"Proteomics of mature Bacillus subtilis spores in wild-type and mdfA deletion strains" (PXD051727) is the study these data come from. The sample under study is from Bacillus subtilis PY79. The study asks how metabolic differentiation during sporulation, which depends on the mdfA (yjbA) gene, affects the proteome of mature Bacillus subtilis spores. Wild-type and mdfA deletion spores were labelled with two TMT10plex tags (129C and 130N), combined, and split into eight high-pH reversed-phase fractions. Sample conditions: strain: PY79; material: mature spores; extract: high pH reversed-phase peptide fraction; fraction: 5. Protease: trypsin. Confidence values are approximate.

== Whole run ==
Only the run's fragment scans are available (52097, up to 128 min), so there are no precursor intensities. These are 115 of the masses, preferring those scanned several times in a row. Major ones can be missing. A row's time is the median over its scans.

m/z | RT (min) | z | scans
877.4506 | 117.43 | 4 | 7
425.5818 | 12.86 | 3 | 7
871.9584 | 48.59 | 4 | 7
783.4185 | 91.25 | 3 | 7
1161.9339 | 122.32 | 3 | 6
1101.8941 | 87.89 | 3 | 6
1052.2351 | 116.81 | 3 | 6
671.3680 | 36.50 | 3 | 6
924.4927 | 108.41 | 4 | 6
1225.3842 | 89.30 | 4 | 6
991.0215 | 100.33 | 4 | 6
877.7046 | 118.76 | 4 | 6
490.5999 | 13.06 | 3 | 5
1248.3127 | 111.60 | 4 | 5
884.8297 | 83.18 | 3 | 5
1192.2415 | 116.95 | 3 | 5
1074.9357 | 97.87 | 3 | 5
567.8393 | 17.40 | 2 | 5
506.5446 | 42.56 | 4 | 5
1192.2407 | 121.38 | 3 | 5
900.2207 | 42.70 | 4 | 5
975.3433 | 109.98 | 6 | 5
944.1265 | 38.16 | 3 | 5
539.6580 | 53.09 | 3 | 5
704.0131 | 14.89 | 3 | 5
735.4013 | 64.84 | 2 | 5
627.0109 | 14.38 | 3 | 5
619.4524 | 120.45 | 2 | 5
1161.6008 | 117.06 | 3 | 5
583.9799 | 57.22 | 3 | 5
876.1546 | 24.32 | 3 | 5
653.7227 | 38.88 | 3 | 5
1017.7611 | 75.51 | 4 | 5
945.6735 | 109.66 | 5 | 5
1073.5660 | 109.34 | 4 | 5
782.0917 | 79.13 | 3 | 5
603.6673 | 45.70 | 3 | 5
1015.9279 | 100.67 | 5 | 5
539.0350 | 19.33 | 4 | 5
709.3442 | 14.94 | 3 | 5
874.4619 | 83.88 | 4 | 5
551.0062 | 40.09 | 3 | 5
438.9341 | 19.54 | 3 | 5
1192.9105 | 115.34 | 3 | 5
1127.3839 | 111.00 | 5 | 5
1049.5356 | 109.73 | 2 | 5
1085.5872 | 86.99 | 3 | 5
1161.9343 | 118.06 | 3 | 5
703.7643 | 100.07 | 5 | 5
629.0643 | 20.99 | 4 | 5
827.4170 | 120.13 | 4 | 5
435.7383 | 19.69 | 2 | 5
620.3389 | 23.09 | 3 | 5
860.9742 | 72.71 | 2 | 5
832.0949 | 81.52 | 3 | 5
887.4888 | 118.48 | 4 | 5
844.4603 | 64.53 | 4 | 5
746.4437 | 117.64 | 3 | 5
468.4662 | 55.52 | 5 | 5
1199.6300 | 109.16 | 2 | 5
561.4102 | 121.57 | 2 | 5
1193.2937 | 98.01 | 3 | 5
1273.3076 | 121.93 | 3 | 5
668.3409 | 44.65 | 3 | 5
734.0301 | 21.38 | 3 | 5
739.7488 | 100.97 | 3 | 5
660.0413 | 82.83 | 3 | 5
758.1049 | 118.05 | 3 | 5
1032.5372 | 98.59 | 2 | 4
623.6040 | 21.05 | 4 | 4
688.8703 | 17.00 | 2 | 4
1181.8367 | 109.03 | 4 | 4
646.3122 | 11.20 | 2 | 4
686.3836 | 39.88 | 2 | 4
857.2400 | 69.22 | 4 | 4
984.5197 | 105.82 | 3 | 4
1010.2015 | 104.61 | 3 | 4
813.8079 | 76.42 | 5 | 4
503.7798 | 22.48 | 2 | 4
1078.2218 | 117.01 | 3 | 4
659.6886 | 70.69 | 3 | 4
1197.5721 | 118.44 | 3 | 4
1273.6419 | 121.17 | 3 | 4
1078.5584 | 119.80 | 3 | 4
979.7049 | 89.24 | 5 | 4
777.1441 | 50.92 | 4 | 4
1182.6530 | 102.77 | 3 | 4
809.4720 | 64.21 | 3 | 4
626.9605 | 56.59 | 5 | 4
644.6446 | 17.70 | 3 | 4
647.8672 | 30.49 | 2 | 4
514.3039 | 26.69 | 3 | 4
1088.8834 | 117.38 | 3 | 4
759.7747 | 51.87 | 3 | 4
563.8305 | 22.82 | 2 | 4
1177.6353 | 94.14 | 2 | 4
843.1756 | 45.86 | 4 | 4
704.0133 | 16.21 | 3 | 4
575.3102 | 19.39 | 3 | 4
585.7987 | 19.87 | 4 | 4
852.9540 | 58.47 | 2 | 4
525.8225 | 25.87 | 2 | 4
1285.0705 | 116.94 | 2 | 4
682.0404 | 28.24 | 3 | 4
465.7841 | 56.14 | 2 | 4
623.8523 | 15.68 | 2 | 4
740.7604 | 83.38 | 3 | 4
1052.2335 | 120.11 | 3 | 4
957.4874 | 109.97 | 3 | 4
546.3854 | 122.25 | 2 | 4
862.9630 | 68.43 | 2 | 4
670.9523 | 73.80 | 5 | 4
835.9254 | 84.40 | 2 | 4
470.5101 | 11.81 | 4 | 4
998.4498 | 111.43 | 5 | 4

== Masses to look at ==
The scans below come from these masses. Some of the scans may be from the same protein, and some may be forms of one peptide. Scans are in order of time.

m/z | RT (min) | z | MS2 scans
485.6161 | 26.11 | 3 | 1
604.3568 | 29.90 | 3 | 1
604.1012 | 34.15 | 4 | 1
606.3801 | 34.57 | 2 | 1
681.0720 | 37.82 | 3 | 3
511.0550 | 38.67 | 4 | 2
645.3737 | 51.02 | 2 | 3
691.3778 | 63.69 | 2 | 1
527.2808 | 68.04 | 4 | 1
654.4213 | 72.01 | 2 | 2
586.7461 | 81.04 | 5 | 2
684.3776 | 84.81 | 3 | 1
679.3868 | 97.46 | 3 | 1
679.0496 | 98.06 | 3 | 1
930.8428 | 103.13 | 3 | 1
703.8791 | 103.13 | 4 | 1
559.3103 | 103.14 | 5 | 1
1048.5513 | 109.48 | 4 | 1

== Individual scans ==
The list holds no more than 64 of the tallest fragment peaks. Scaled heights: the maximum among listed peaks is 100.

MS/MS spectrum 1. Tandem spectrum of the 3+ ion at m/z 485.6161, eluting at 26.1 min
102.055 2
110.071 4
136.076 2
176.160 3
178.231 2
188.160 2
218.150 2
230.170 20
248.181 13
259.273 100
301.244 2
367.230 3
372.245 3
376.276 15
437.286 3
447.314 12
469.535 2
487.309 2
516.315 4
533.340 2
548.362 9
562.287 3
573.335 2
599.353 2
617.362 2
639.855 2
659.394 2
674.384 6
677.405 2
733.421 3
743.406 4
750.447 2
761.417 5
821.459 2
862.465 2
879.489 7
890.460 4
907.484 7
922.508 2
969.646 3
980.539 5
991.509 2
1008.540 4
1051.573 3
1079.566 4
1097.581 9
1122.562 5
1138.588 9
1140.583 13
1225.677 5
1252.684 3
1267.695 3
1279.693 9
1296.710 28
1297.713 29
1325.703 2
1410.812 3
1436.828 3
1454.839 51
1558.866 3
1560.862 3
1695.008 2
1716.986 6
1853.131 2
Interpretation: (+229.16)-FRTGSETAK(+229.16)
Confidence: 0.99
Source protein: Surfactin synthase subunit 2 (srfAB, Q04747)
Fragment annotation:
102.055 → imm(E)
230.170 → whole tag
376.276 → y_1
447.314 → y_2
516.315 → b_2-NH3
533.340 → b_2
548.362 → y_3
617.362 → b_3-NH3
659.394 → y_4-H2O
674.384 → b_4-NH3
677.405 → y_4
761.417 → b_5-NH3
821.459 → y_6
879.489 → a_6
890.460 → b_6-NH3
907.484 → b_6
922.508 → y_7
980.539 → a_7
991.509 → b_7-NH3
1008.540 → b_7
1051.573 → a_8
1079.566 → b_8
1454.839 → p

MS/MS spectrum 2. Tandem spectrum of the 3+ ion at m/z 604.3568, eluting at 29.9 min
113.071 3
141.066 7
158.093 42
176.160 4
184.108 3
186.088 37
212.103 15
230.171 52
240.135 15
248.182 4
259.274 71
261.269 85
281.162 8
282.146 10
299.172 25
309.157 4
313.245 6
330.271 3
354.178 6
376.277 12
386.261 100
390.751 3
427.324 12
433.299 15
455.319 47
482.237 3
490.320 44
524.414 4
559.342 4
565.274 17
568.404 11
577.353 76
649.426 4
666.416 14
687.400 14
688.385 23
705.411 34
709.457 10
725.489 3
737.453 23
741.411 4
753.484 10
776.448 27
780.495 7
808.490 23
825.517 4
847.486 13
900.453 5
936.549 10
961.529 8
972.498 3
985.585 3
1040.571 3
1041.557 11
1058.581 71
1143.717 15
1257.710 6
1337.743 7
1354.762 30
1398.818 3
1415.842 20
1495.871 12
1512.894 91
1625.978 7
Interpretation: NALPK(+229.16)PNAAQSGGK(+229.16)
Confidence: 0.99
Source protein: Surfactin synthase subunit 2 (srfAB, Q04747)
Fragment annotation:
158.093 → a_2
184.108 → int PN-CO
186.088 → b_2
212.103 → int PN
230.171 → whole tag
281.162 → b_3-H2O
282.146 → b_3-NH3
299.172 → b_3
354.178 → int PNAA
376.277 → y_1
427.324 → int PK(+229.16)-CO
433.299 → y_2
455.319 → int PK(+229.16)
482.237 → int PNAAQ
490.320 → y_3
559.342 → y_4-H2O
568.404 → int LPK(+229.16)
577.353 → y_4
666.416 → int PK(+229.16)PN
687.400 → y_5-H2O
688.385 → y_5-NH3
705.411 → y_5
725.489 → a_5
737.453 → int PK(+229.16)PNA
753.484 → b_5
776.448 → y_6
808.490 → int PK(+229.16)PNAA
847.486 → y_7
961.529 → y_8
1040.571 → y_9-H2O
1041.557 → y_9-NH3
1058.581 → y_9
1398.818 → y_10-NH3
1415.842 → y_10
1495.871 → y_11-NH3
1512.894 → y_11
1625.978 → y_12

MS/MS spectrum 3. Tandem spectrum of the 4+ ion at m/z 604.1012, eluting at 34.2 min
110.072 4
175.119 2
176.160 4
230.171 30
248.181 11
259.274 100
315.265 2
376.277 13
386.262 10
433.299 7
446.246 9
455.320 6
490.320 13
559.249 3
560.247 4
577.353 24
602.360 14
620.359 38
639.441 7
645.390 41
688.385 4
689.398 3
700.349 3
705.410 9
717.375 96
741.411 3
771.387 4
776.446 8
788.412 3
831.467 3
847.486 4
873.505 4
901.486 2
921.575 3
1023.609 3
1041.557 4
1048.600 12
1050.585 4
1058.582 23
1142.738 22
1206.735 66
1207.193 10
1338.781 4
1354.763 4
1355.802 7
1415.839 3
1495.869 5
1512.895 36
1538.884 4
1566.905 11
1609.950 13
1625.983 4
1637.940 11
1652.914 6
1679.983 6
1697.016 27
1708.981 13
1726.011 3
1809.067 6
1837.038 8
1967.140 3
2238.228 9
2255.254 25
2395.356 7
Against scan 2, the neutral mass is about 602.33 Da heavier. Shared peaks include that scan's y_4, y_5, y_6, y_7, y_9, y_10, y_11 and y_12. Moved by the same mass: that scan's b_2 to 788.412 (b_5 here), b_5 to 1355.802 (b_8 here).
Interpretation: (+229.16)-TDRN(+0.98)ALPK(+229.16)PNAAQSGGK(+229.16)
Confidence: 0.95
Source protein: Surfactin synthase subunit 2 (srfAB, Q04747)
Fragment annotation:
230.171 → whole tag
376.277 → y_1
433.299 → y_2
446.246 → b_2
455.320 → int PK(+229.16)
490.320 → y_3
577.353 → y_4
639.441 → int ALPK(+229.16)
688.385 → y_5-NH3
700.349 → b_4-NH3
705.410 → y_5
717.375 → b_4
771.387 → b_5-NH3
776.446 → y_6
788.412 → b_5
847.486 → y_7
1041.557 → y_9-NH3
1058.582 → y_9
1207.193 → p^2
1338.781 → b_8-NH3
1355.802 → b_8
1415.839 → y_10
1495.869 → y_11-NH3
1512.895 → y_11
1566.905 → b_10
1609.950 → a_11
1625.983 → y_12
1637.940 → b_11
1679.983 → y_13-NH3
1697.016 → y_13
1708.981 → b_12
1837.038 → b_13

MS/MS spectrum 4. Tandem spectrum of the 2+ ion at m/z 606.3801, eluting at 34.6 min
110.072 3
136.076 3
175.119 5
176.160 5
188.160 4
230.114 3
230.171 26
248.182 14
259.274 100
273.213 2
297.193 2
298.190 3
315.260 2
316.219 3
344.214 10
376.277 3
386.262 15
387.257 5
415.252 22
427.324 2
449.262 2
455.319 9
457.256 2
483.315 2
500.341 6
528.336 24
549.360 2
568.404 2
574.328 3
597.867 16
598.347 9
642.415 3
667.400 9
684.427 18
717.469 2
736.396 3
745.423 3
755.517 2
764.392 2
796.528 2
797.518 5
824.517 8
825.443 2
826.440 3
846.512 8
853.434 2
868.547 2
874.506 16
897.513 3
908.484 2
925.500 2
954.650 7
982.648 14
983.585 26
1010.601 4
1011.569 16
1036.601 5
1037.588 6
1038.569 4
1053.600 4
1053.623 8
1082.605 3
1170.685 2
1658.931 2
Interpretation: (+229.16)-NALPK(+229.16)PN
Confidence: 0.85
Source protein: Surfactin synthase subunit 2 (srfAB, Q04747)
Fragment annotation:
230.114 → y_2
230.171 → whole tag
316.219 → a_1
344.214 → b_1
387.257 → a_2
415.252 → b_2
483.315 → b_5-NH3^2
500.341 → a_3
528.336 → b_3
568.404 → int LPK(+229.16)
597.867 → p-NH3^2
667.400 → y_4-NH3
684.427 → y_4
797.518 → y_5
868.547 → y_6
954.650 → a_5
982.648 → b_5

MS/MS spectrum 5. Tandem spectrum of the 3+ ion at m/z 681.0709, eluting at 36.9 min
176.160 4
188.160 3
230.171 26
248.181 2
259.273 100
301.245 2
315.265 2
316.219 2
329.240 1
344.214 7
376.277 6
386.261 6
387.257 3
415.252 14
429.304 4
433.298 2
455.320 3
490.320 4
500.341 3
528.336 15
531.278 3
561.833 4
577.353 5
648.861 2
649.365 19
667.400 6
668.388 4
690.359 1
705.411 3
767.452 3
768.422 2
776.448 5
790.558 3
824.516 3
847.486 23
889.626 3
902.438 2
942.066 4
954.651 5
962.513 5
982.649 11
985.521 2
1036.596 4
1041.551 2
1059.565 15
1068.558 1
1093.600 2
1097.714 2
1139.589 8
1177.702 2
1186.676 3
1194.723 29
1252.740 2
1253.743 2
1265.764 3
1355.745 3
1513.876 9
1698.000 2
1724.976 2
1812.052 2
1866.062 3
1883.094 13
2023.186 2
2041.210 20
Compared with scan 2, the neutral mass is about 230.14 Da heavier. Shared peaks include that scan's y_1, y_2, y_3, y_4, y_5, y_6 and y_7.
Interpretation: (+229.16)-NALPK(+229.16)PN(+0.98)AAQSGGK(+229.16)
Confidence: 0.99
Source protein: Surfactin synthase subunit 2 (srfAB, Q04747)
Fragment annotation:
230.171 → whole tag
316.219 → a_1
344.214 → b_1
376.277 → y_1
387.257 → a_2
415.252 → b_2
433.298 → y_2
490.320 → y_3
500.341 → a_3
528.336 → b_3
577.353 → y_4
667.400 → int PK(+229.16)PN(+0.98)
705.411 → y_5
767.452 → b_11-H2O^2
776.448 → y_6
847.486 → y_7
954.651 → a_5
962.513 → y_8
982.649 → b_5
1041.551 → y_9-H2O
1059.565 → y_9
1177.702 → b_7-NH3
1194.723 → b_7
1265.764 → b_8
1513.876 → y_11
1698.000 → y_13
2041.210 → p

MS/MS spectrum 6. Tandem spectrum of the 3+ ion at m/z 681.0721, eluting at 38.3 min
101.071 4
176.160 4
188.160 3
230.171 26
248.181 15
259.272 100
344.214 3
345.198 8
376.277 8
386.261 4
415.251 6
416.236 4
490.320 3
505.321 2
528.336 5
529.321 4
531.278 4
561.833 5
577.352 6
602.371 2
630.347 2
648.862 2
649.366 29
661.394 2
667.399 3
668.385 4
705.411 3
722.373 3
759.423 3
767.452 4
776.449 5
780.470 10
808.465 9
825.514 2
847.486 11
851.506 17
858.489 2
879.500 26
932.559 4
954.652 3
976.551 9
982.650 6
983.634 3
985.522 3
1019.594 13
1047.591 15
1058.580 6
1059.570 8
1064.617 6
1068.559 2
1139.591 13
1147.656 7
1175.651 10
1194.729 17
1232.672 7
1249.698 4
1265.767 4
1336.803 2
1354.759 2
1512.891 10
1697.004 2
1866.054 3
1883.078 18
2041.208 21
Same precursor as scan 5. A modification may sit on another residue here, which would move the fragments between the two sites. Recurring here: that scan's b_7, b_8, y_1, y_3, y_4, y_5, y_6 and y_7.
Interpretation: (+229.16)-N(+0.98)ALPK(+229.16)PNAAQSGGK(+229.16)
Confidence: 0.65
Other candidates: (+229.16)-NALPK(+229.16)PN(+0.98)AAQSGGK(+229.16) (0.35)
Same sequence; the site is what is uncertain.
Source protein: Surfactin synthase subunit 2 (srfAB, Q04747)
Fragment annotation (best match):
101.071 → imm(Q)
230.171 → whole tag
345.198 → b_1
376.277 → y_1
416.236 → b_2
490.320 → y_3
529.321 → b_3
577.352 → y_4
705.411 → y_5
759.423 → y_6-NH3
767.452 → b_11-H2O^2
776.449 → y_6
847.486 → y_7
983.634 → b_5
1058.580 → y_9
1194.729 → b_7
1265.767 → b_8
1336.803 → b_9
1512.891 → y_11
1697.004 → y_13
2041.208 → p

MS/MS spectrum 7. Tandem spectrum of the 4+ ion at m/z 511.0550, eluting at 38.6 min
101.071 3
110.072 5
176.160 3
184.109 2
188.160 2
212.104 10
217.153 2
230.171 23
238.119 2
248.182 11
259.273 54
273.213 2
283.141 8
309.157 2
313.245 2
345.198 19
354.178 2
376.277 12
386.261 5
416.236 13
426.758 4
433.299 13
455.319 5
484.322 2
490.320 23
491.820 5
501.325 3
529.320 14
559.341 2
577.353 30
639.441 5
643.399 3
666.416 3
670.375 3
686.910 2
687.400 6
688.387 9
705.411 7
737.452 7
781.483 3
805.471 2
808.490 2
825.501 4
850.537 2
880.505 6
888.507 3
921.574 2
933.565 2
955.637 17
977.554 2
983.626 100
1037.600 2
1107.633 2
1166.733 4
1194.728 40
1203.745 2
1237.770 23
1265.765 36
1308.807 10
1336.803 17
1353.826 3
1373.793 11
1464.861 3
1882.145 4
Same neutral mass as scan 5, at another charge, but 2 min later. A modification may sit on another residue here, which would move the fragments between the two sites. The peaks in common include scan 5's b_7, b_8, y_1, y_2, y_3, y_4 and y_5.
Interpretation: (+229.16)-N(+0.98)ALPK(+229.16)PNAAQSGGK(+229.16)
Confidence: 0.99
Source protein: Surfactin synthase subunit 2 (srfAB, Q04747)
Fragment annotation:
101.071 → imm(Q)
184.109 → int PN-CO
212.104 → int PN
217.153 → y_2^2
230.171 → whole tag
283.141 → int PNA
345.198 → b_1
354.178 → int PNAA
376.277 → y_1
416.236 → b_2
433.299 → y_2
455.319 → int PK(+229.16)
490.320 → y_3
501.325 → a_3
529.320 → b_3
559.341 → y_4-H2O
577.353 → y_4
639.441 → int ALPK(+229.16)
666.416 → int PK(+229.16)PN
687.400 → y_5-H2O
688.387 → y_5-NH3
705.411 → y_5
737.452 → int PK(+229.16)PNA
808.490 → int PK(+229.16)PNAA
955.637 → a_5
983.626 → b_5
1166.733 → a_7
1194.728 → b_7
1237.770 → a_8
1265.765 → b_8
1308.807 → a_9
1336.803 → b_9
1464.861 → b_10

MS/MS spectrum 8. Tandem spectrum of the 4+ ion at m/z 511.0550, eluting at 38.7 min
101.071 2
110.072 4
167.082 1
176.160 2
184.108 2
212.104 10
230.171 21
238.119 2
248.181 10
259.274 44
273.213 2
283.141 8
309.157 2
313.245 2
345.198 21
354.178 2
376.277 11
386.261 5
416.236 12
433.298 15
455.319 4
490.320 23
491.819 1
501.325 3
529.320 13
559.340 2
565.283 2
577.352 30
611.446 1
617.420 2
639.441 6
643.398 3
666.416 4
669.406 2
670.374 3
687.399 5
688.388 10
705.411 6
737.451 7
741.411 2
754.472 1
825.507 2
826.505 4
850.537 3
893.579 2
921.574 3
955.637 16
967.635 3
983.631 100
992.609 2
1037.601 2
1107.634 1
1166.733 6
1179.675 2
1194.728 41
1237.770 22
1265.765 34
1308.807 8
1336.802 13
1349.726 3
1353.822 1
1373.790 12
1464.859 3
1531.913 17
The same precursor as scan 7 and at about the same time. Shared peaks include scan 7's b_8, b_9, b_10, y_1, y_2, y_3, y_4 and y_5.
Interpretation: (+229.16)-N(+0.98)ALPK(+229.16)PNAAQSGGK(+229.16)
Confidence: 0.99
Source protein: Surfactin synthase subunit 2 (srfAB, Q04747)
Fragment annotation:
101.071 → imm(Q)
184.108 → int PN-CO
212.104 → int PN
230.171 → whole tag
283.141 → int PNA
345.198 → b_1
354.178 → int PNAA
376.277 → y_1
416.236 → b_2
433.298 → y_2
455.319 → int PK(+229.16)
490.320 → y_3
501.325 → a_3
529.320 → b_3
559.340 → y_4-H2O
577.352 → y_4
639.441 → int ALPK(+229.16)
666.416 → int PK(+229.16)PN
687.399 → y_5-H2O
688.388 → y_5-NH3
705.411 → y_5
737.451 → int PK(+229.16)PNA
955.637 → a_5
983.631 → b_5
1166.733 → a_7
1194.728 → b_7
1237.770 → a_8
1265.765 → b_8
1308.807 → a_9
1336.802 → b_9
1464.859 → b_10

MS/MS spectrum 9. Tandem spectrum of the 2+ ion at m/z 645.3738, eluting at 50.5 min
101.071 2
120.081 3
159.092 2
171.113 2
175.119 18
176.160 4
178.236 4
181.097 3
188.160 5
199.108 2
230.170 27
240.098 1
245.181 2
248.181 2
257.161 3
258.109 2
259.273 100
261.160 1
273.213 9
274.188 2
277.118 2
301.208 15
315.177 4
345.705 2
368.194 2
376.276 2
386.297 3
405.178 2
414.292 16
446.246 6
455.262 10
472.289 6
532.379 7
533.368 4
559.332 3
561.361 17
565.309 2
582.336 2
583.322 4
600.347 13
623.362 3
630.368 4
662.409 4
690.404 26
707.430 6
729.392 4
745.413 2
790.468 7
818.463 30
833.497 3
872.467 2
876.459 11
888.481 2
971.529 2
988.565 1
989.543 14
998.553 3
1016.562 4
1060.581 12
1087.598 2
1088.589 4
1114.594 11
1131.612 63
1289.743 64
Interpretation: (+229.16)-ALFEQPTVR
Confidence: 0.99
Source protein: Surfactin synthase subunit 2 (srfAB, Q04747)
Fragment annotation:
101.071 → imm(Q)
120.081 → imm(F)
175.119 → y_1
230.170 → whole tag
257.161 → y_2-NH3
273.213 → a_1
274.188 → y_2
301.208 → b_1
386.297 → a_2
405.178 → int FEQ
414.292 → b_2
455.262 → y_4-NH3
472.289 → y_4
533.368 → a_3
561.361 → b_3
582.336 → y_5-H2O
583.322 → y_5-NH3
600.347 → y_5
662.409 → a_4
690.404 → b_4
729.392 → y_6
790.468 → a_5
818.463 → b_5
876.459 → y_7
971.529 → y_8-H2O
988.565 → a_7
989.543 → y_8
998.553 → b_7-H2O
1016.562 → b_7
1289.743 → p

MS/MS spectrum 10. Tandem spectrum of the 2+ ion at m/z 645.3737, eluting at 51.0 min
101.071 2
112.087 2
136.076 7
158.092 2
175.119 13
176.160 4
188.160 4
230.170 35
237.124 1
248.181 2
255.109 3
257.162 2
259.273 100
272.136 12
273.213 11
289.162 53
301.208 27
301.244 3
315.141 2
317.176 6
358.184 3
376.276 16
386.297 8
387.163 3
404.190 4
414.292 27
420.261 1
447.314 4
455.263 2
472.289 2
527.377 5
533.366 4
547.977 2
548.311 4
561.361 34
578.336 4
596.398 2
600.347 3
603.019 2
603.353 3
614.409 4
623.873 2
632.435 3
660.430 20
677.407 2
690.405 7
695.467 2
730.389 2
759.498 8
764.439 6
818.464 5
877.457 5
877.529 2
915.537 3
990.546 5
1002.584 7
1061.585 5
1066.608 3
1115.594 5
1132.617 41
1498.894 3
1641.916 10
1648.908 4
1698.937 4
Same precursor as scan 9 and at about the same time. Shared peaks include scan 9's b_1, b_2, b_3, b_4, b_5, y_1, y_4 and y_5.
Interpretation: (+229.16)-ALFEQPTVR
Confidence: 0.99
Source protein: Surfactin synthase subunit 2 (srfAB, Q04747)
Fragment annotation:
101.071 → imm(Q)
112.087 → imm(R-NH3)
158.092 → y_1-NH3
175.119 → y_1
230.170 → whole tag
257.162 → y_2-NH3
273.213 → a_1
301.208 → b_1
386.297 → a_2
414.292 → b_2
455.263 → y_4-NH3
472.289 → y_4
533.366 → a_3
561.361 → b_3
600.347 → y_5
690.405 → b_4
818.464 → b_5
Probable second peptide in the scan: (+229.16)-ALISVSDK(+229.16) [z=2] - y_1 376.276, b_3 527.377, y_3 578.336, b_4 614.409, y_4 677.407, y_5 764.439, b_7 915.537

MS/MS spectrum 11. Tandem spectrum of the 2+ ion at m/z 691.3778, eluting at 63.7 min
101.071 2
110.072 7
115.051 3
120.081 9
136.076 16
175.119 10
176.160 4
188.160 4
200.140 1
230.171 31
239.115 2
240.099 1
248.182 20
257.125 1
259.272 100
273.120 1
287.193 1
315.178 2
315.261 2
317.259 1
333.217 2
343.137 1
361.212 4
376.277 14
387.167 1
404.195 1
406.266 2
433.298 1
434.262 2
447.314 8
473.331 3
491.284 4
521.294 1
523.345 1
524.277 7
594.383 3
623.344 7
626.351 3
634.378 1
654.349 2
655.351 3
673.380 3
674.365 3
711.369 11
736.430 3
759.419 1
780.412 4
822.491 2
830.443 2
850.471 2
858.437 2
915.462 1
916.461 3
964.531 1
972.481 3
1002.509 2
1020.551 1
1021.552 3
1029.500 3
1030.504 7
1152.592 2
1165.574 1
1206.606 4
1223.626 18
Interpretation: (+229.16)-MYVLNQLDR selected as M+1
Confidence: 0.75
Source protein: Surfactin synthase subunit 2 (srfAB, Q04747), if the peptide is right
Fragment annotation:
101.071 → imm(Q)
136.076 → imm(Y)
175.119 → y_1
230.171 → whole tag
273.120 → y_2-NH3
333.217 → a_1
361.212 → b_1
524.277 → b_2
623.344 → b_3
736.430 → b_4
850.471 → b_5
1020.551 → y_8
1021.552 → y_8 iso1

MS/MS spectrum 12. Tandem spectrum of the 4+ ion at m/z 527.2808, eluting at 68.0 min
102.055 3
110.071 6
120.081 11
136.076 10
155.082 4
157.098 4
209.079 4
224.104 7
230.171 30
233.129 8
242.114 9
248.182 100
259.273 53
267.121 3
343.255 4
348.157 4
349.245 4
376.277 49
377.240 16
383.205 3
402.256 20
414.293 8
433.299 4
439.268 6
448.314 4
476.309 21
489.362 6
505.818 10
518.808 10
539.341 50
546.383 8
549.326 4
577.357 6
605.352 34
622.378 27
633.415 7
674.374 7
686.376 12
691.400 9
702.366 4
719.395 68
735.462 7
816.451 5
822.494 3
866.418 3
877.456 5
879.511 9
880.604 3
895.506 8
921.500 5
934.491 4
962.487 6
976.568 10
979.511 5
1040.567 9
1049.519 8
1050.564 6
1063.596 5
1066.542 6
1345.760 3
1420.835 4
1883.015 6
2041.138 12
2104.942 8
Interpretation: (+229.16)-FVENPYSPGSLM(+15.99)YK(+229.16)
Confidence: 0.99
Source protein: Surfactin synthase subunit 2 (srfAB, Q04747)
Fragment annotation:
102.055 → imm(E)
120.081 → imm(F)
136.076 → imm(Y)
155.082 → int PG
224.104 → int SPG-H2O
230.171 → whole tag
242.114 → int SPG
348.157 → int PYS
349.245 → a_1
376.277 → y_1
377.240 → b_1
448.314 → a_2
476.309 → b_2
539.341 → y_2
577.357 → a_3
605.352 → b_3
622.378 → y_3-CH4SO
686.376 → y_3
691.400 → a_4
702.366 → b_4-NH3
719.395 → b_4
735.462 → y_4-CH4SO
816.451 → b_5
822.494 → y_5-CH4SO
879.511 → y_6-CH4SO
962.487 → b_6-NH3
976.568 → y_7-CH4SO
979.511 → b_6
1040.567 → y_7
1049.519 → b_7-NH3
1063.596 → y_8-CH4SO
1066.542 → b_7

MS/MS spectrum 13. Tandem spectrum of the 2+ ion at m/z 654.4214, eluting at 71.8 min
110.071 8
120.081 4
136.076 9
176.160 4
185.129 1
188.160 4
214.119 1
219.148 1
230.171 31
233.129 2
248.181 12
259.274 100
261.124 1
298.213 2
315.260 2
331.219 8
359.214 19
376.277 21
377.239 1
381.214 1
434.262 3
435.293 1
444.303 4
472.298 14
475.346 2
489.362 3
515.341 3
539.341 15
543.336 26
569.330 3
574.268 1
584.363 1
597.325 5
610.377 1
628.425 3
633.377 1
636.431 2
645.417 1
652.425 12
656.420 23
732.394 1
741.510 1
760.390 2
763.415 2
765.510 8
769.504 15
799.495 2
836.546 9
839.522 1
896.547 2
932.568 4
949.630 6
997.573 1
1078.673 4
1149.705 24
Interpretation: (+229.16)-ELALLYK(+229.16)
Confidence: 0.99
Source protein: Surfactin synthase subunit 2 (srfAB, Q04747)
Fragment annotation:
136.076 → imm(Y)
185.129 → int LA
230.171 → whole tag
298.213 → int LAL
331.219 → a_1
359.214 → b_1
376.277 → y_1
444.303 → a_2
472.298 → b_2
515.341 → a_3
539.341 → y_2
543.336 → b_3
628.425 → a_4
645.417 → p-H2O^2
652.425 → y_3
656.420 → b_4
741.510 → a_5
765.510 → y_4
769.504 → b_5
836.546 → y_5
932.568 → b_6
949.630 → y_6

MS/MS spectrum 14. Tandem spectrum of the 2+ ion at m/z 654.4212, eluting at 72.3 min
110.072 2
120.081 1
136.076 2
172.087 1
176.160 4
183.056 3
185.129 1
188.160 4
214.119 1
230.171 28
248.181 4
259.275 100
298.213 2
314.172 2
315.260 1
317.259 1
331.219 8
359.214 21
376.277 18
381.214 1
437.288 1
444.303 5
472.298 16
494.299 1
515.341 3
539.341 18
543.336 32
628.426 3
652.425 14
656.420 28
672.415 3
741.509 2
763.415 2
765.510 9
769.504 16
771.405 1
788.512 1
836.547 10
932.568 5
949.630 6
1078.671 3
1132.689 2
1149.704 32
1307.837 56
The same precursor as scan 13. Recurring here: scan 13's b_5, b_6, y_1, y_2, y_3, y_4, y_5 and y_6.
Interpretation: (+229.16)-ELALLYK(+229.16)
Confidence: 0.99
Source protein: Surfactin synthase subunit 2 (srfAB, Q04747)
Fragment annotation:
136.076 → imm(Y)
185.129 → int LA
230.171 → whole tag
298.213 → int LAL
331.219 → a_1
359.214 → b_1
376.277 → y_1
444.303 → a_2
472.298 → b_2
515.341 → a_3
539.341 → y_2
543.336 → b_3
628.426 → a_4
652.425 → y_3
656.420 → b_4
741.509 → a_5
765.510 → y_4
769.504 → b_5
836.547 → y_5
932.568 → b_6
949.630 → y_6
1307.837 → p

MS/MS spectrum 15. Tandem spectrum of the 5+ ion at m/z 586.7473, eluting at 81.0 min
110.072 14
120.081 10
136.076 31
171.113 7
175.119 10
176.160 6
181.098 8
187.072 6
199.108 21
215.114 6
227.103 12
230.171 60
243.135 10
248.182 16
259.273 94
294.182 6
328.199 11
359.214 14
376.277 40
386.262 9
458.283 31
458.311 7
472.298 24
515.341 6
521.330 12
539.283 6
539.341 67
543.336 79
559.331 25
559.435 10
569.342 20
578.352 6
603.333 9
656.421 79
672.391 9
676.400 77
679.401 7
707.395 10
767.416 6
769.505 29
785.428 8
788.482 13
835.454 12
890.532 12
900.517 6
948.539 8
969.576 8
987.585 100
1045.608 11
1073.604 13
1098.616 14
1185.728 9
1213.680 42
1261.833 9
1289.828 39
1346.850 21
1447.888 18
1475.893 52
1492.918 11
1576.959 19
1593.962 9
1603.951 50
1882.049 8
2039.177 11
Relative to scan 13, this peptide measures about 1621.87 Da heavier. Shared peaks include that scan's b_1, b_2, b_3, b_4, b_5, y_1 and y_2.
Interpretation: (+229.16)-ELALLYK(+229.16)GEQLPEPTLHYK(+229.16)
Confidence: 0.99
Source protein: Surfactin synthase subunit 2 (srfAB, Q04747)
Fragment annotation:
110.072 → imm(H)
136.076 → imm(Y)
171.113 → int PT-CO
181.098 → int PT-H2O
187.072 → int GE
199.108 → int PT
227.103 → int PE
230.171 → whole tag
359.214 → b_1
376.277 → y_1
472.298 → b_2
515.341 → a_3
521.330 → y_2-H2O
539.341 → y_2
543.336 → b_3
578.352 → int YK(+229.16)G
656.421 → b_4
672.391 → int K(+229.16)GEQ
676.400 → y_3
707.395 → int YK(+229.16)GE
769.505 → b_5
890.532 → y_5
969.576 → y_6-H2O
987.585 → y_6
1098.616 → y_7-H2O
1213.680 → y_8
1261.833 → a_7
1289.828 → b_7
1346.850 → b_8
1447.888 → a_9
1475.893 → b_9
1603.951 → b_10

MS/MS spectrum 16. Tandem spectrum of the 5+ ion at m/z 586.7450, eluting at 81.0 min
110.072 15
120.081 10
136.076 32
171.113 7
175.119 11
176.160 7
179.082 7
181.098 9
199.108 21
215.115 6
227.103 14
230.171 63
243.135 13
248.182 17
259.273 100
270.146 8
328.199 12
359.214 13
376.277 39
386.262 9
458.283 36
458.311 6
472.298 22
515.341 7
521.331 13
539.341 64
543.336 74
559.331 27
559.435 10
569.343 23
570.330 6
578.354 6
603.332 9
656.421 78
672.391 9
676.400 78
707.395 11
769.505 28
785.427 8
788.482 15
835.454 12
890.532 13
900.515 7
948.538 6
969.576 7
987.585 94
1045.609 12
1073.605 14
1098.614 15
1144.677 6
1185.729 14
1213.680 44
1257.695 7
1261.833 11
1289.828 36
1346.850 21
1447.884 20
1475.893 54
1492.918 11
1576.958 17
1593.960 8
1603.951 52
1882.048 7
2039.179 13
The same precursor as scan 15 and at about the same time. Recurring here: that scan's b_9, b_10, y_1, y_2, y_3, y_5, y_6 and y_8.
Interpretation: (+229.16)-ELALLYK(+229.16)GEQLPEPTLHYK(+229.16)
Confidence: 0.99
Source protein: Surfactin synthase subunit 2 (srfAB, Q04747)
Fragment annotation:
110.072 → imm(H)
136.076 → imm(Y)
171.113 → int PT-CO
181.098 → int PT-H2O
199.108 → int PT
227.103 → int PE
230.171 → whole tag
359.214 → b_1
376.277 → y_1
472.298 → b_2
515.341 → a_3
521.331 → y_2-H2O
539.341 → y_2
543.336 → b_3
578.354 → int YK(+229.16)G
656.421 → b_4
672.391 → int K(+229.16)GEQ
676.400 → y_3
707.395 → int YK(+229.16)GE
769.505 → b_5
890.532 → y_5
969.576 → y_6-H2O
987.585 → y_6
1098.614 → y_7-H2O
1213.680 → y_8
1261.833 → a_7
1289.828 → b_7
1346.850 → b_8
1475.893 → b_9
1603.951 → b_10

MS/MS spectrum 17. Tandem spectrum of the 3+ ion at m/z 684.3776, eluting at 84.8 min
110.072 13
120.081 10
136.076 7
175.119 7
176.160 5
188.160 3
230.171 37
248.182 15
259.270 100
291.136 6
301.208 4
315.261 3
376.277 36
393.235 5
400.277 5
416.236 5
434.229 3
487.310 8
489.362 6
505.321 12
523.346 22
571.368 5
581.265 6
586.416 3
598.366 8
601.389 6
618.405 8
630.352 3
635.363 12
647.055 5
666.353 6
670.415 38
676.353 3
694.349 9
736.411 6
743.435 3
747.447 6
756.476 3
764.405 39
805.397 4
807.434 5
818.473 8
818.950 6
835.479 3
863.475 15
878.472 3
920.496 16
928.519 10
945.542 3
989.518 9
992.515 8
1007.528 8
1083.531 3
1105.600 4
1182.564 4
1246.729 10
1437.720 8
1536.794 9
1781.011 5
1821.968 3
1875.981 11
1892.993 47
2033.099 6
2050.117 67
Interpretation: (+229.16)-GM(+15.99)M(+15.99)LIANIQAELEK(+229.16)
Confidence: 0.90
Source protein: Surfactin synthase subunit 2 (srfAB, Q04747)
Fragment annotation:
230.171 → whole tag
376.277 → y_1
434.229 → b_2
487.310 → y_2-H2O
505.321 → y_2
581.265 → b_3
618.405 → y_3
630.352 → b_4-CH4SO
666.353 → a_4
694.349 → b_4
743.435 → b_5-CH4SO
747.447 → y_4
807.434 → b_5
878.472 → b_6
928.519 → b_7-CH4SO
992.515 → b_7
1105.600 → b_8
Probable second peptide in the scan: (+229.16)-YIEEVGSM(+15.99)NIFFK(+229.16) [z=3] - y_2 523.346, b_3 635.363, y_3 670.415, b_4 764.405, b_5 863.475, b_6 920.496, b_7 1007.528

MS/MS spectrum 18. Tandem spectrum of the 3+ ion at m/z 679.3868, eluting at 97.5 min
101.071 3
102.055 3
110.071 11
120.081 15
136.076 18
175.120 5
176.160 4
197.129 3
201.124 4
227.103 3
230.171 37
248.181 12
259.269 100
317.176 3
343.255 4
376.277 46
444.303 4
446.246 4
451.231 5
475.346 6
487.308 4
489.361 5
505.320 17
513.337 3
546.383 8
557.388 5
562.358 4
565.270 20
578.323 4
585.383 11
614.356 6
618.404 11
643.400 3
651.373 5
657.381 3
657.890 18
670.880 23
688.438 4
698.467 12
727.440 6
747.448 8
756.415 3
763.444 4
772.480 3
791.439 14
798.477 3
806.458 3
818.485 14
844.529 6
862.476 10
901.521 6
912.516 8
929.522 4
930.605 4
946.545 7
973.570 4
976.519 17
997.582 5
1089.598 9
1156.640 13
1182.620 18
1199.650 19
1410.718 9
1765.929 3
Interpretation: (+229.16)-GMM(+15.99)LIANIQAELEK(+229.16) selected as M+1
Confidence: 0.60
Other candidates: (+229.16)-GM(+15.99)MLIANIQAELEK(+229.16) selected as M+1 (0.40)
Same sequence; the site is what is uncertain.
Source protein: Surfactin synthase subunit 2 (srfAB, Q04747)
Fragment annotation (best match):
101.071 → imm(Q)
102.055 → imm(E)
230.171 → whole tag
376.277 → y_1
487.308 → y_2-H2O
505.320 → y_2
565.270 → b_3
614.356 → b_4-CH4SO
618.404 → y_3
727.440 → b_5-CH4SO
747.448 → y_4
763.444 → a_5
791.439 → b_5
798.477 → b_6-CH4SO
818.485 → y_5
862.476 → b_6
912.516 → b_7-CH4SO
929.522 → y_6-NH3
946.545 → y_6
976.519 → b_7
1089.598 → b_8
1156.640 → y_8-NH3
1199.650 → b_9-H2O

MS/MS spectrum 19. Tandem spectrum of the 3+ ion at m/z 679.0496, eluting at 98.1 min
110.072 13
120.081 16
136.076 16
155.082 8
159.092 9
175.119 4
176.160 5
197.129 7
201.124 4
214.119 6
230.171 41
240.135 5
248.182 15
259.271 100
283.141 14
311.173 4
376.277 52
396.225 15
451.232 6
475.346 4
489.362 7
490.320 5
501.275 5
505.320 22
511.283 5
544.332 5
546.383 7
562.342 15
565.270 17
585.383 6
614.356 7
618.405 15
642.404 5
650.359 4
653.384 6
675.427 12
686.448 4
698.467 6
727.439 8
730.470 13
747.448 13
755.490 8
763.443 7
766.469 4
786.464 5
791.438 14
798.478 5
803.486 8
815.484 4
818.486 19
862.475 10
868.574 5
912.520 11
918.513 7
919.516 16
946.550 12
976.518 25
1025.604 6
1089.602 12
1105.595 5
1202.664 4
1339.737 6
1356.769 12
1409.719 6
Against scan 17, this peptide measures about 15.98 Da lighter. Shared peaks include scan 17's y_1, y_2, y_3 and y_4. Shifted by that mass: scan 17's b_3 to 565.270, b_5 to 791.438, b_6 to 862.475, b_7 to 976.518, b_8 to 1089.602.
Interpretation: (+229.16)-GMM(+15.99)LIANIQAELEK(+229.16)
Confidence: 0.70
Other candidates: (+229.16)-GM(+15.99)MLIANIQAELEK(+229.16) (0.30)
Same sequence; the site is what is uncertain.
Source protein: Surfactin synthase subunit 2 (srfAB, Q04747)
Fragment annotation (best match):
230.171 → whole tag
376.277 → y_1
501.275 → b_3-CH4SO
505.320 → y_2
565.270 → b_3
614.356 → b_4-CH4SO
618.405 → y_3
727.439 → b_5-CH4SO
747.448 → y_4
763.443 → a_5
791.438 → b_5
798.478 → b_6-CH4SO
818.486 → y_5
862.475 → b_6
912.520 → b_7-CH4SO
946.550 → y_6
976.518 → b_7
1025.604 → b_8-CH4SO
1089.602 → b_8

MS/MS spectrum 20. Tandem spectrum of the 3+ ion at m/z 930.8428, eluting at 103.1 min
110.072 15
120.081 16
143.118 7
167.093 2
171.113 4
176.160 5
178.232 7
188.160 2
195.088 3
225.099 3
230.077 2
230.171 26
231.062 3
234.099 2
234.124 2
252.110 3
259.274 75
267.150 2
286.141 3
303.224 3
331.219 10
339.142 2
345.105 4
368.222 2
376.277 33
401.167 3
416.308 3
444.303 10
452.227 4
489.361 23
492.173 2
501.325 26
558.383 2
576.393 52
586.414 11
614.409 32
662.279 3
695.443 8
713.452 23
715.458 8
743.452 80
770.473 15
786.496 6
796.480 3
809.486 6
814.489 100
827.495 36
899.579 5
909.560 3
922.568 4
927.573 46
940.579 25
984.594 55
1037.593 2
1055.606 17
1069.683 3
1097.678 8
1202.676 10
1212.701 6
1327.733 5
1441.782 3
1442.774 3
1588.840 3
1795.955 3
Interpretation: (+229.16)-TLGIEAIGIDDNFFDLGGHSLK(+229.16)
Confidence: 0.99
Source protein: Surfactin synthase subunit 2 (srfAB, Q04747)
Fragment annotation:
110.072 → imm(H)
120.081 → imm(F)
143.118 → int LG-CO
167.093 → int GH-CO
171.113 → int LG
195.088 → int GH
225.099 → int HS
230.077 → int DN
230.171 → whole tag
231.062 → int DD
252.110 → int GGH
286.141 → int GID
303.224 → a_1
331.219 → b_1
339.142 → int GGHS
345.105 → int DDN
376.277 → y_1
401.167 → int GIDD
416.308 → a_2
444.303 → b_2
489.361 → y_2
492.173 → int DDNF
501.325 → b_3
558.383 → y_3-H2O
576.393 → y_3
586.414 → a_4
614.409 → b_4
695.443 → y_4-H2O
713.452 → y_4
715.458 → a_5
743.452 → b_5
770.473 → y_5
786.496 → a_6
796.480 → b_6-H2O
809.486 → y_6-H2O
814.489 → b_6
827.495 → y_6
899.579 → a_7
909.560 → b_7-H2O
922.568 → y_7-H2O
927.573 → b_7
940.579 → y_7
984.594 → b_8
1037.593 → y_8-H2O
1055.606 → y_8
1069.683 → a_9
1097.678 → b_9
1202.676 → y_9
1212.701 → b_10
1327.733 → b_11
1441.782 → b_12
1442.774 → b_12 iso1
1588.840 → b_13

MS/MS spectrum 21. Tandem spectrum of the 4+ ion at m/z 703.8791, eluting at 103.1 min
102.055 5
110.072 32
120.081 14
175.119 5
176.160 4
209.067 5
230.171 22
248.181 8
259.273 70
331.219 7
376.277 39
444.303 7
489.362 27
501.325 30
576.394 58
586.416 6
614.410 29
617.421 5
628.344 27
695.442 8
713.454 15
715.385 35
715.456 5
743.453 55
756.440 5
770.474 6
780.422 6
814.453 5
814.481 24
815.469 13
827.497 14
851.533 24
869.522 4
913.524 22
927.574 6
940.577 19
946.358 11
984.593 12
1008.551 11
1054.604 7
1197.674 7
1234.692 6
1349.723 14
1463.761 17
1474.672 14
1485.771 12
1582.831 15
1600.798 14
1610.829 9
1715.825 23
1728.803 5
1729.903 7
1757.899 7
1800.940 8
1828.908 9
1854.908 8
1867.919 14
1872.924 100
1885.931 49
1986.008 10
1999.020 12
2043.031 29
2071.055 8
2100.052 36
Against scan 20, this peptide measures about 21.98 Da heavier. Shared peaks include that scan's b_8, y_1, y_2, y_3, y_4, y_5, y_6 and y_7. Moved by the same mass: that scan's b_11 to 1349.723, b_12 to 1463.761, b_13 to 1610.829.
Interpretation: (+229.16)-TLGIEAIGIDDNFFDLGGHSLK(+229.16), carrying a sodium ion in place of a proton (+21.982 Da) at an undetermined site
Confidence: 0.90
Source protein: Surfactin synthase subunit 2 (srfAB, Q04747)
Fragment annotation:
102.055 → imm(E)
110.072 → imm(H)
120.081 → imm(F)
230.171 → whole tag
331.219 → b_1
376.277 → y_1
444.303 → b_2
489.362 → y_2
501.325 → b_3
576.394 → y_3
586.416 → a_4
614.410 → b_4
695.442 → y_4-H2O
713.454 → y_4
715.456 → a_5
743.453 → b_5
770.474 → y_5
827.497 → y_6
927.574 → b_7
940.577 → y_7
984.593 → b_8
1349.723 → b_11
1463.761 → b_12
1582.831 → a_13
1600.798 → y_12
1610.829 → b_13
1715.825 → y_13
1729.903 → a_14
1757.899 → b_14
1828.908 → y_14
1854.908 → b_15-H2O
1867.919 → y_15-H2O
1872.924 → b_15
1885.931 → y_15
1986.008 → b_16
1999.020 → y_16
2043.031 → b_17
2100.052 → b_18

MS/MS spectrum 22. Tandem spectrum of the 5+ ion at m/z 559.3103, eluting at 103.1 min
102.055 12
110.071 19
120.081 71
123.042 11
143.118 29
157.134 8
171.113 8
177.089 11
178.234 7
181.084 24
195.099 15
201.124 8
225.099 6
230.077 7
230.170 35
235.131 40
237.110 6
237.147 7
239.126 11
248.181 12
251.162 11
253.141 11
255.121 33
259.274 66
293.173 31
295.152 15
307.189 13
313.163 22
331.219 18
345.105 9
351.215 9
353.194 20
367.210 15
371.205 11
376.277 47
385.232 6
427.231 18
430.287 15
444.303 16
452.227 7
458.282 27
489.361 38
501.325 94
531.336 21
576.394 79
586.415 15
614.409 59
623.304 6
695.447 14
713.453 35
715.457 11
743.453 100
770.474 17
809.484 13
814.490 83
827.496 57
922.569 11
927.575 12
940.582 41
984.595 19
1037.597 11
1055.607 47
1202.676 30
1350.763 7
Interpretation: (+229.16)-TLGIEAIGIDDNFFDLGGHSLK(+229.16) selected as M+2
Confidence: 0.98
Source protein: Surfactin synthase subunit 2 (srfAB, Q04747)
Fragment annotation:
102.055 → imm(E)
110.071 → imm(H)
120.081 → imm(F)
143.118 → int LG-CO
171.113 → int LG
201.124 → int SL
225.099 → int HS
230.077 → int DN
230.170 → whole tag
331.219 → b_1
345.105 → int DDN
376.277 → y_1
444.303 → b_2
489.361 → y_2
501.325 → b_3
576.394 → y_3
586.415 → a_4
614.409 → b_4
695.447 → y_4-H2O
713.453 → y_4
715.457 → a_5
743.453 → b_5
770.474 → y_5
809.484 → y_6-H2O
814.490 → b_6
827.496 → y_6
922.569 → y_7-H2O
927.575 → b_7
940.582 → y_7
984.595 → b_8
1037.597 → y_8-H2O
1055.607 → y_8
1202.676 → y_9

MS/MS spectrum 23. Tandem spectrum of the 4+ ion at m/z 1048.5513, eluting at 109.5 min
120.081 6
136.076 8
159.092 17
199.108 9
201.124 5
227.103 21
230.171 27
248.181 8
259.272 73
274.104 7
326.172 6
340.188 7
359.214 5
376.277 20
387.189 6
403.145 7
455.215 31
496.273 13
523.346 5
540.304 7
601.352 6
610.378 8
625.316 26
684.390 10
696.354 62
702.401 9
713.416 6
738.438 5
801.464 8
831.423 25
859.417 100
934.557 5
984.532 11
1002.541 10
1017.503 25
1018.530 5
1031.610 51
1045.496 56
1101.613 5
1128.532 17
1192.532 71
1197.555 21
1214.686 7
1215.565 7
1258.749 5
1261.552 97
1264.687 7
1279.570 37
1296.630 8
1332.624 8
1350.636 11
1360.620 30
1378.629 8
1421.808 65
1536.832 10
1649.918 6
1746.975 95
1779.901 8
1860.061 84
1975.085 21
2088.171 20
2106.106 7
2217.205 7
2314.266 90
Interpretation: (+229.16)-EHEAYWM(+15.99)SVLSGELPELDLPLDYARPPVQSFK(+229.16)
Confidence: 0.90
Source protein: Surfactin synthase subunit 2 (srfAB, Q04747)
Fragment annotation:
120.081 → imm(F)
136.076 → imm(Y)
159.092 → imm(W)
199.108 → int PE-CO
201.124 → int LS
227.103 → int PE
230.171 → whole tag
274.104 → int SGE
326.172 → int DLP
340.188 → int ELP
359.214 → b_1
376.277 → y_1
387.189 → int LSGE
455.215 → int PELD
496.273 → b_2
523.346 → y_2
610.378 → y_3
625.316 → b_3
696.354 → b_4
702.401 → y_10-H2O^2
738.438 → y_4
831.423 → a_5
859.417 → b_5
934.557 → y_6
1017.503 → a_6
1031.610 → y_7
1045.496 → b_6
1128.532 → b_7-CH4SO
1192.532 → b_7
1215.565 → b_8-CH4SO
1258.749 → y_9
1261.552 → b_8-H2O
1279.570 → b_8
1350.636 → a_9
1360.620 → b_9-H2O
1378.629 → b_9
1421.808 → y_10
1536.832 → y_11
1649.918 → y_12
1746.975 → y_13
1860.061 → y_14
1975.085 → y_15
2088.171 → y_16
2217.205 → y_17
2314.266 → y_18

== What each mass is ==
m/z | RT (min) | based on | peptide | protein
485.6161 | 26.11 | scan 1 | (+229.16)-FRTGSETAK(+229.16) | srfAB
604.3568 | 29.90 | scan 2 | NALPK(+229.16)PNAAQSGGK(+229.16) | srfAB
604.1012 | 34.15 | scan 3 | (+229.16)-TDRN(+0.98)ALPK(+229.16)PNAAQSGGK(+229.16) | srfAB
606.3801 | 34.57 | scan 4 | (+229.16)-NALPK(+229.16)PN | srfAB
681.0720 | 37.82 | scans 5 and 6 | (+229.16)-NALPK(+229.16)PN(+0.98)AAQSGGK(+229.16) | srfAB
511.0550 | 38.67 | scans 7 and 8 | (+229.16)-N(+0.98)ALPK(+229.16)PNAAQSGGK(+229.16) | srfAB
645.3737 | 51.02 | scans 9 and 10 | (+229.16)-ALFEQPTVR | srfAB
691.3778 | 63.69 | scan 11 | (+229.16)-MYVLNQLDR selected as M+1 (uncertain) | srfAB, if the peptide is right
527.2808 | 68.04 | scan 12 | (+229.16)-FVENPYSPGSLM(+15.99)YK(+229.16) | srfAB
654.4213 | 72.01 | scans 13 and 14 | (+229.16)-ELALLYK(+229.16) | srfAB
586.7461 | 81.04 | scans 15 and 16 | (+229.16)-ELALLYK(+229.16)GEQLPEPTLHYK(+229.16) | srfAB
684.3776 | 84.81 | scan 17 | (+229.16)-GM(+15.99)M(+15.99)LIANIQAELEK(+229.16) | srfAB
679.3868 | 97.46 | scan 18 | (+229.16)-GMM(+15.99)LIANIQAELEK(+229.16) selected as M+1 (site uncertain) | srfAB
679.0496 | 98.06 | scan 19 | (+229.16)-GMM(+15.99)LIANIQAELEK(+229.16) (site uncertain) | srfAB
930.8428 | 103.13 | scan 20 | (+229.16)-TLGIEAIGIDDNFFDLGGHSLK(+229.16) | srfAB
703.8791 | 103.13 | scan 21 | (+229.16)-TLGIEAIGIDDNFFDLGGHSLK(+229.16) plus a sodium ion in place of a proton (+21.982 Da), site not determined | srfAB
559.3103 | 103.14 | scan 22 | (+229.16)-TLGIEAIGIDDNFFDLGGHSLK(+229.16) selected as M+2 | srfAB
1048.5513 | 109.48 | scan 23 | (+229.16)-EHEAYWM(+15.99)SVLSGELPELDLPLDYARPPVQSFK(+229.16) | srfAB

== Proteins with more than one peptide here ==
- Scans 1, 2, 3, 4, 5, 6, 7, 8, 9, 10, 12, 13, 14, 15, 16, 17, 18, 19, 20, 21, 22 and 23: 11 peptides of Surfactin synthase subunit 2 (srfAB, Q04747). These scans cover residues 1865-1878, 1985-2001, 2021-2056, 2062-2070, 2236-2254, 2271-2302 and 2308-2316 of its 3583 residues. Scan 11 may belong here too.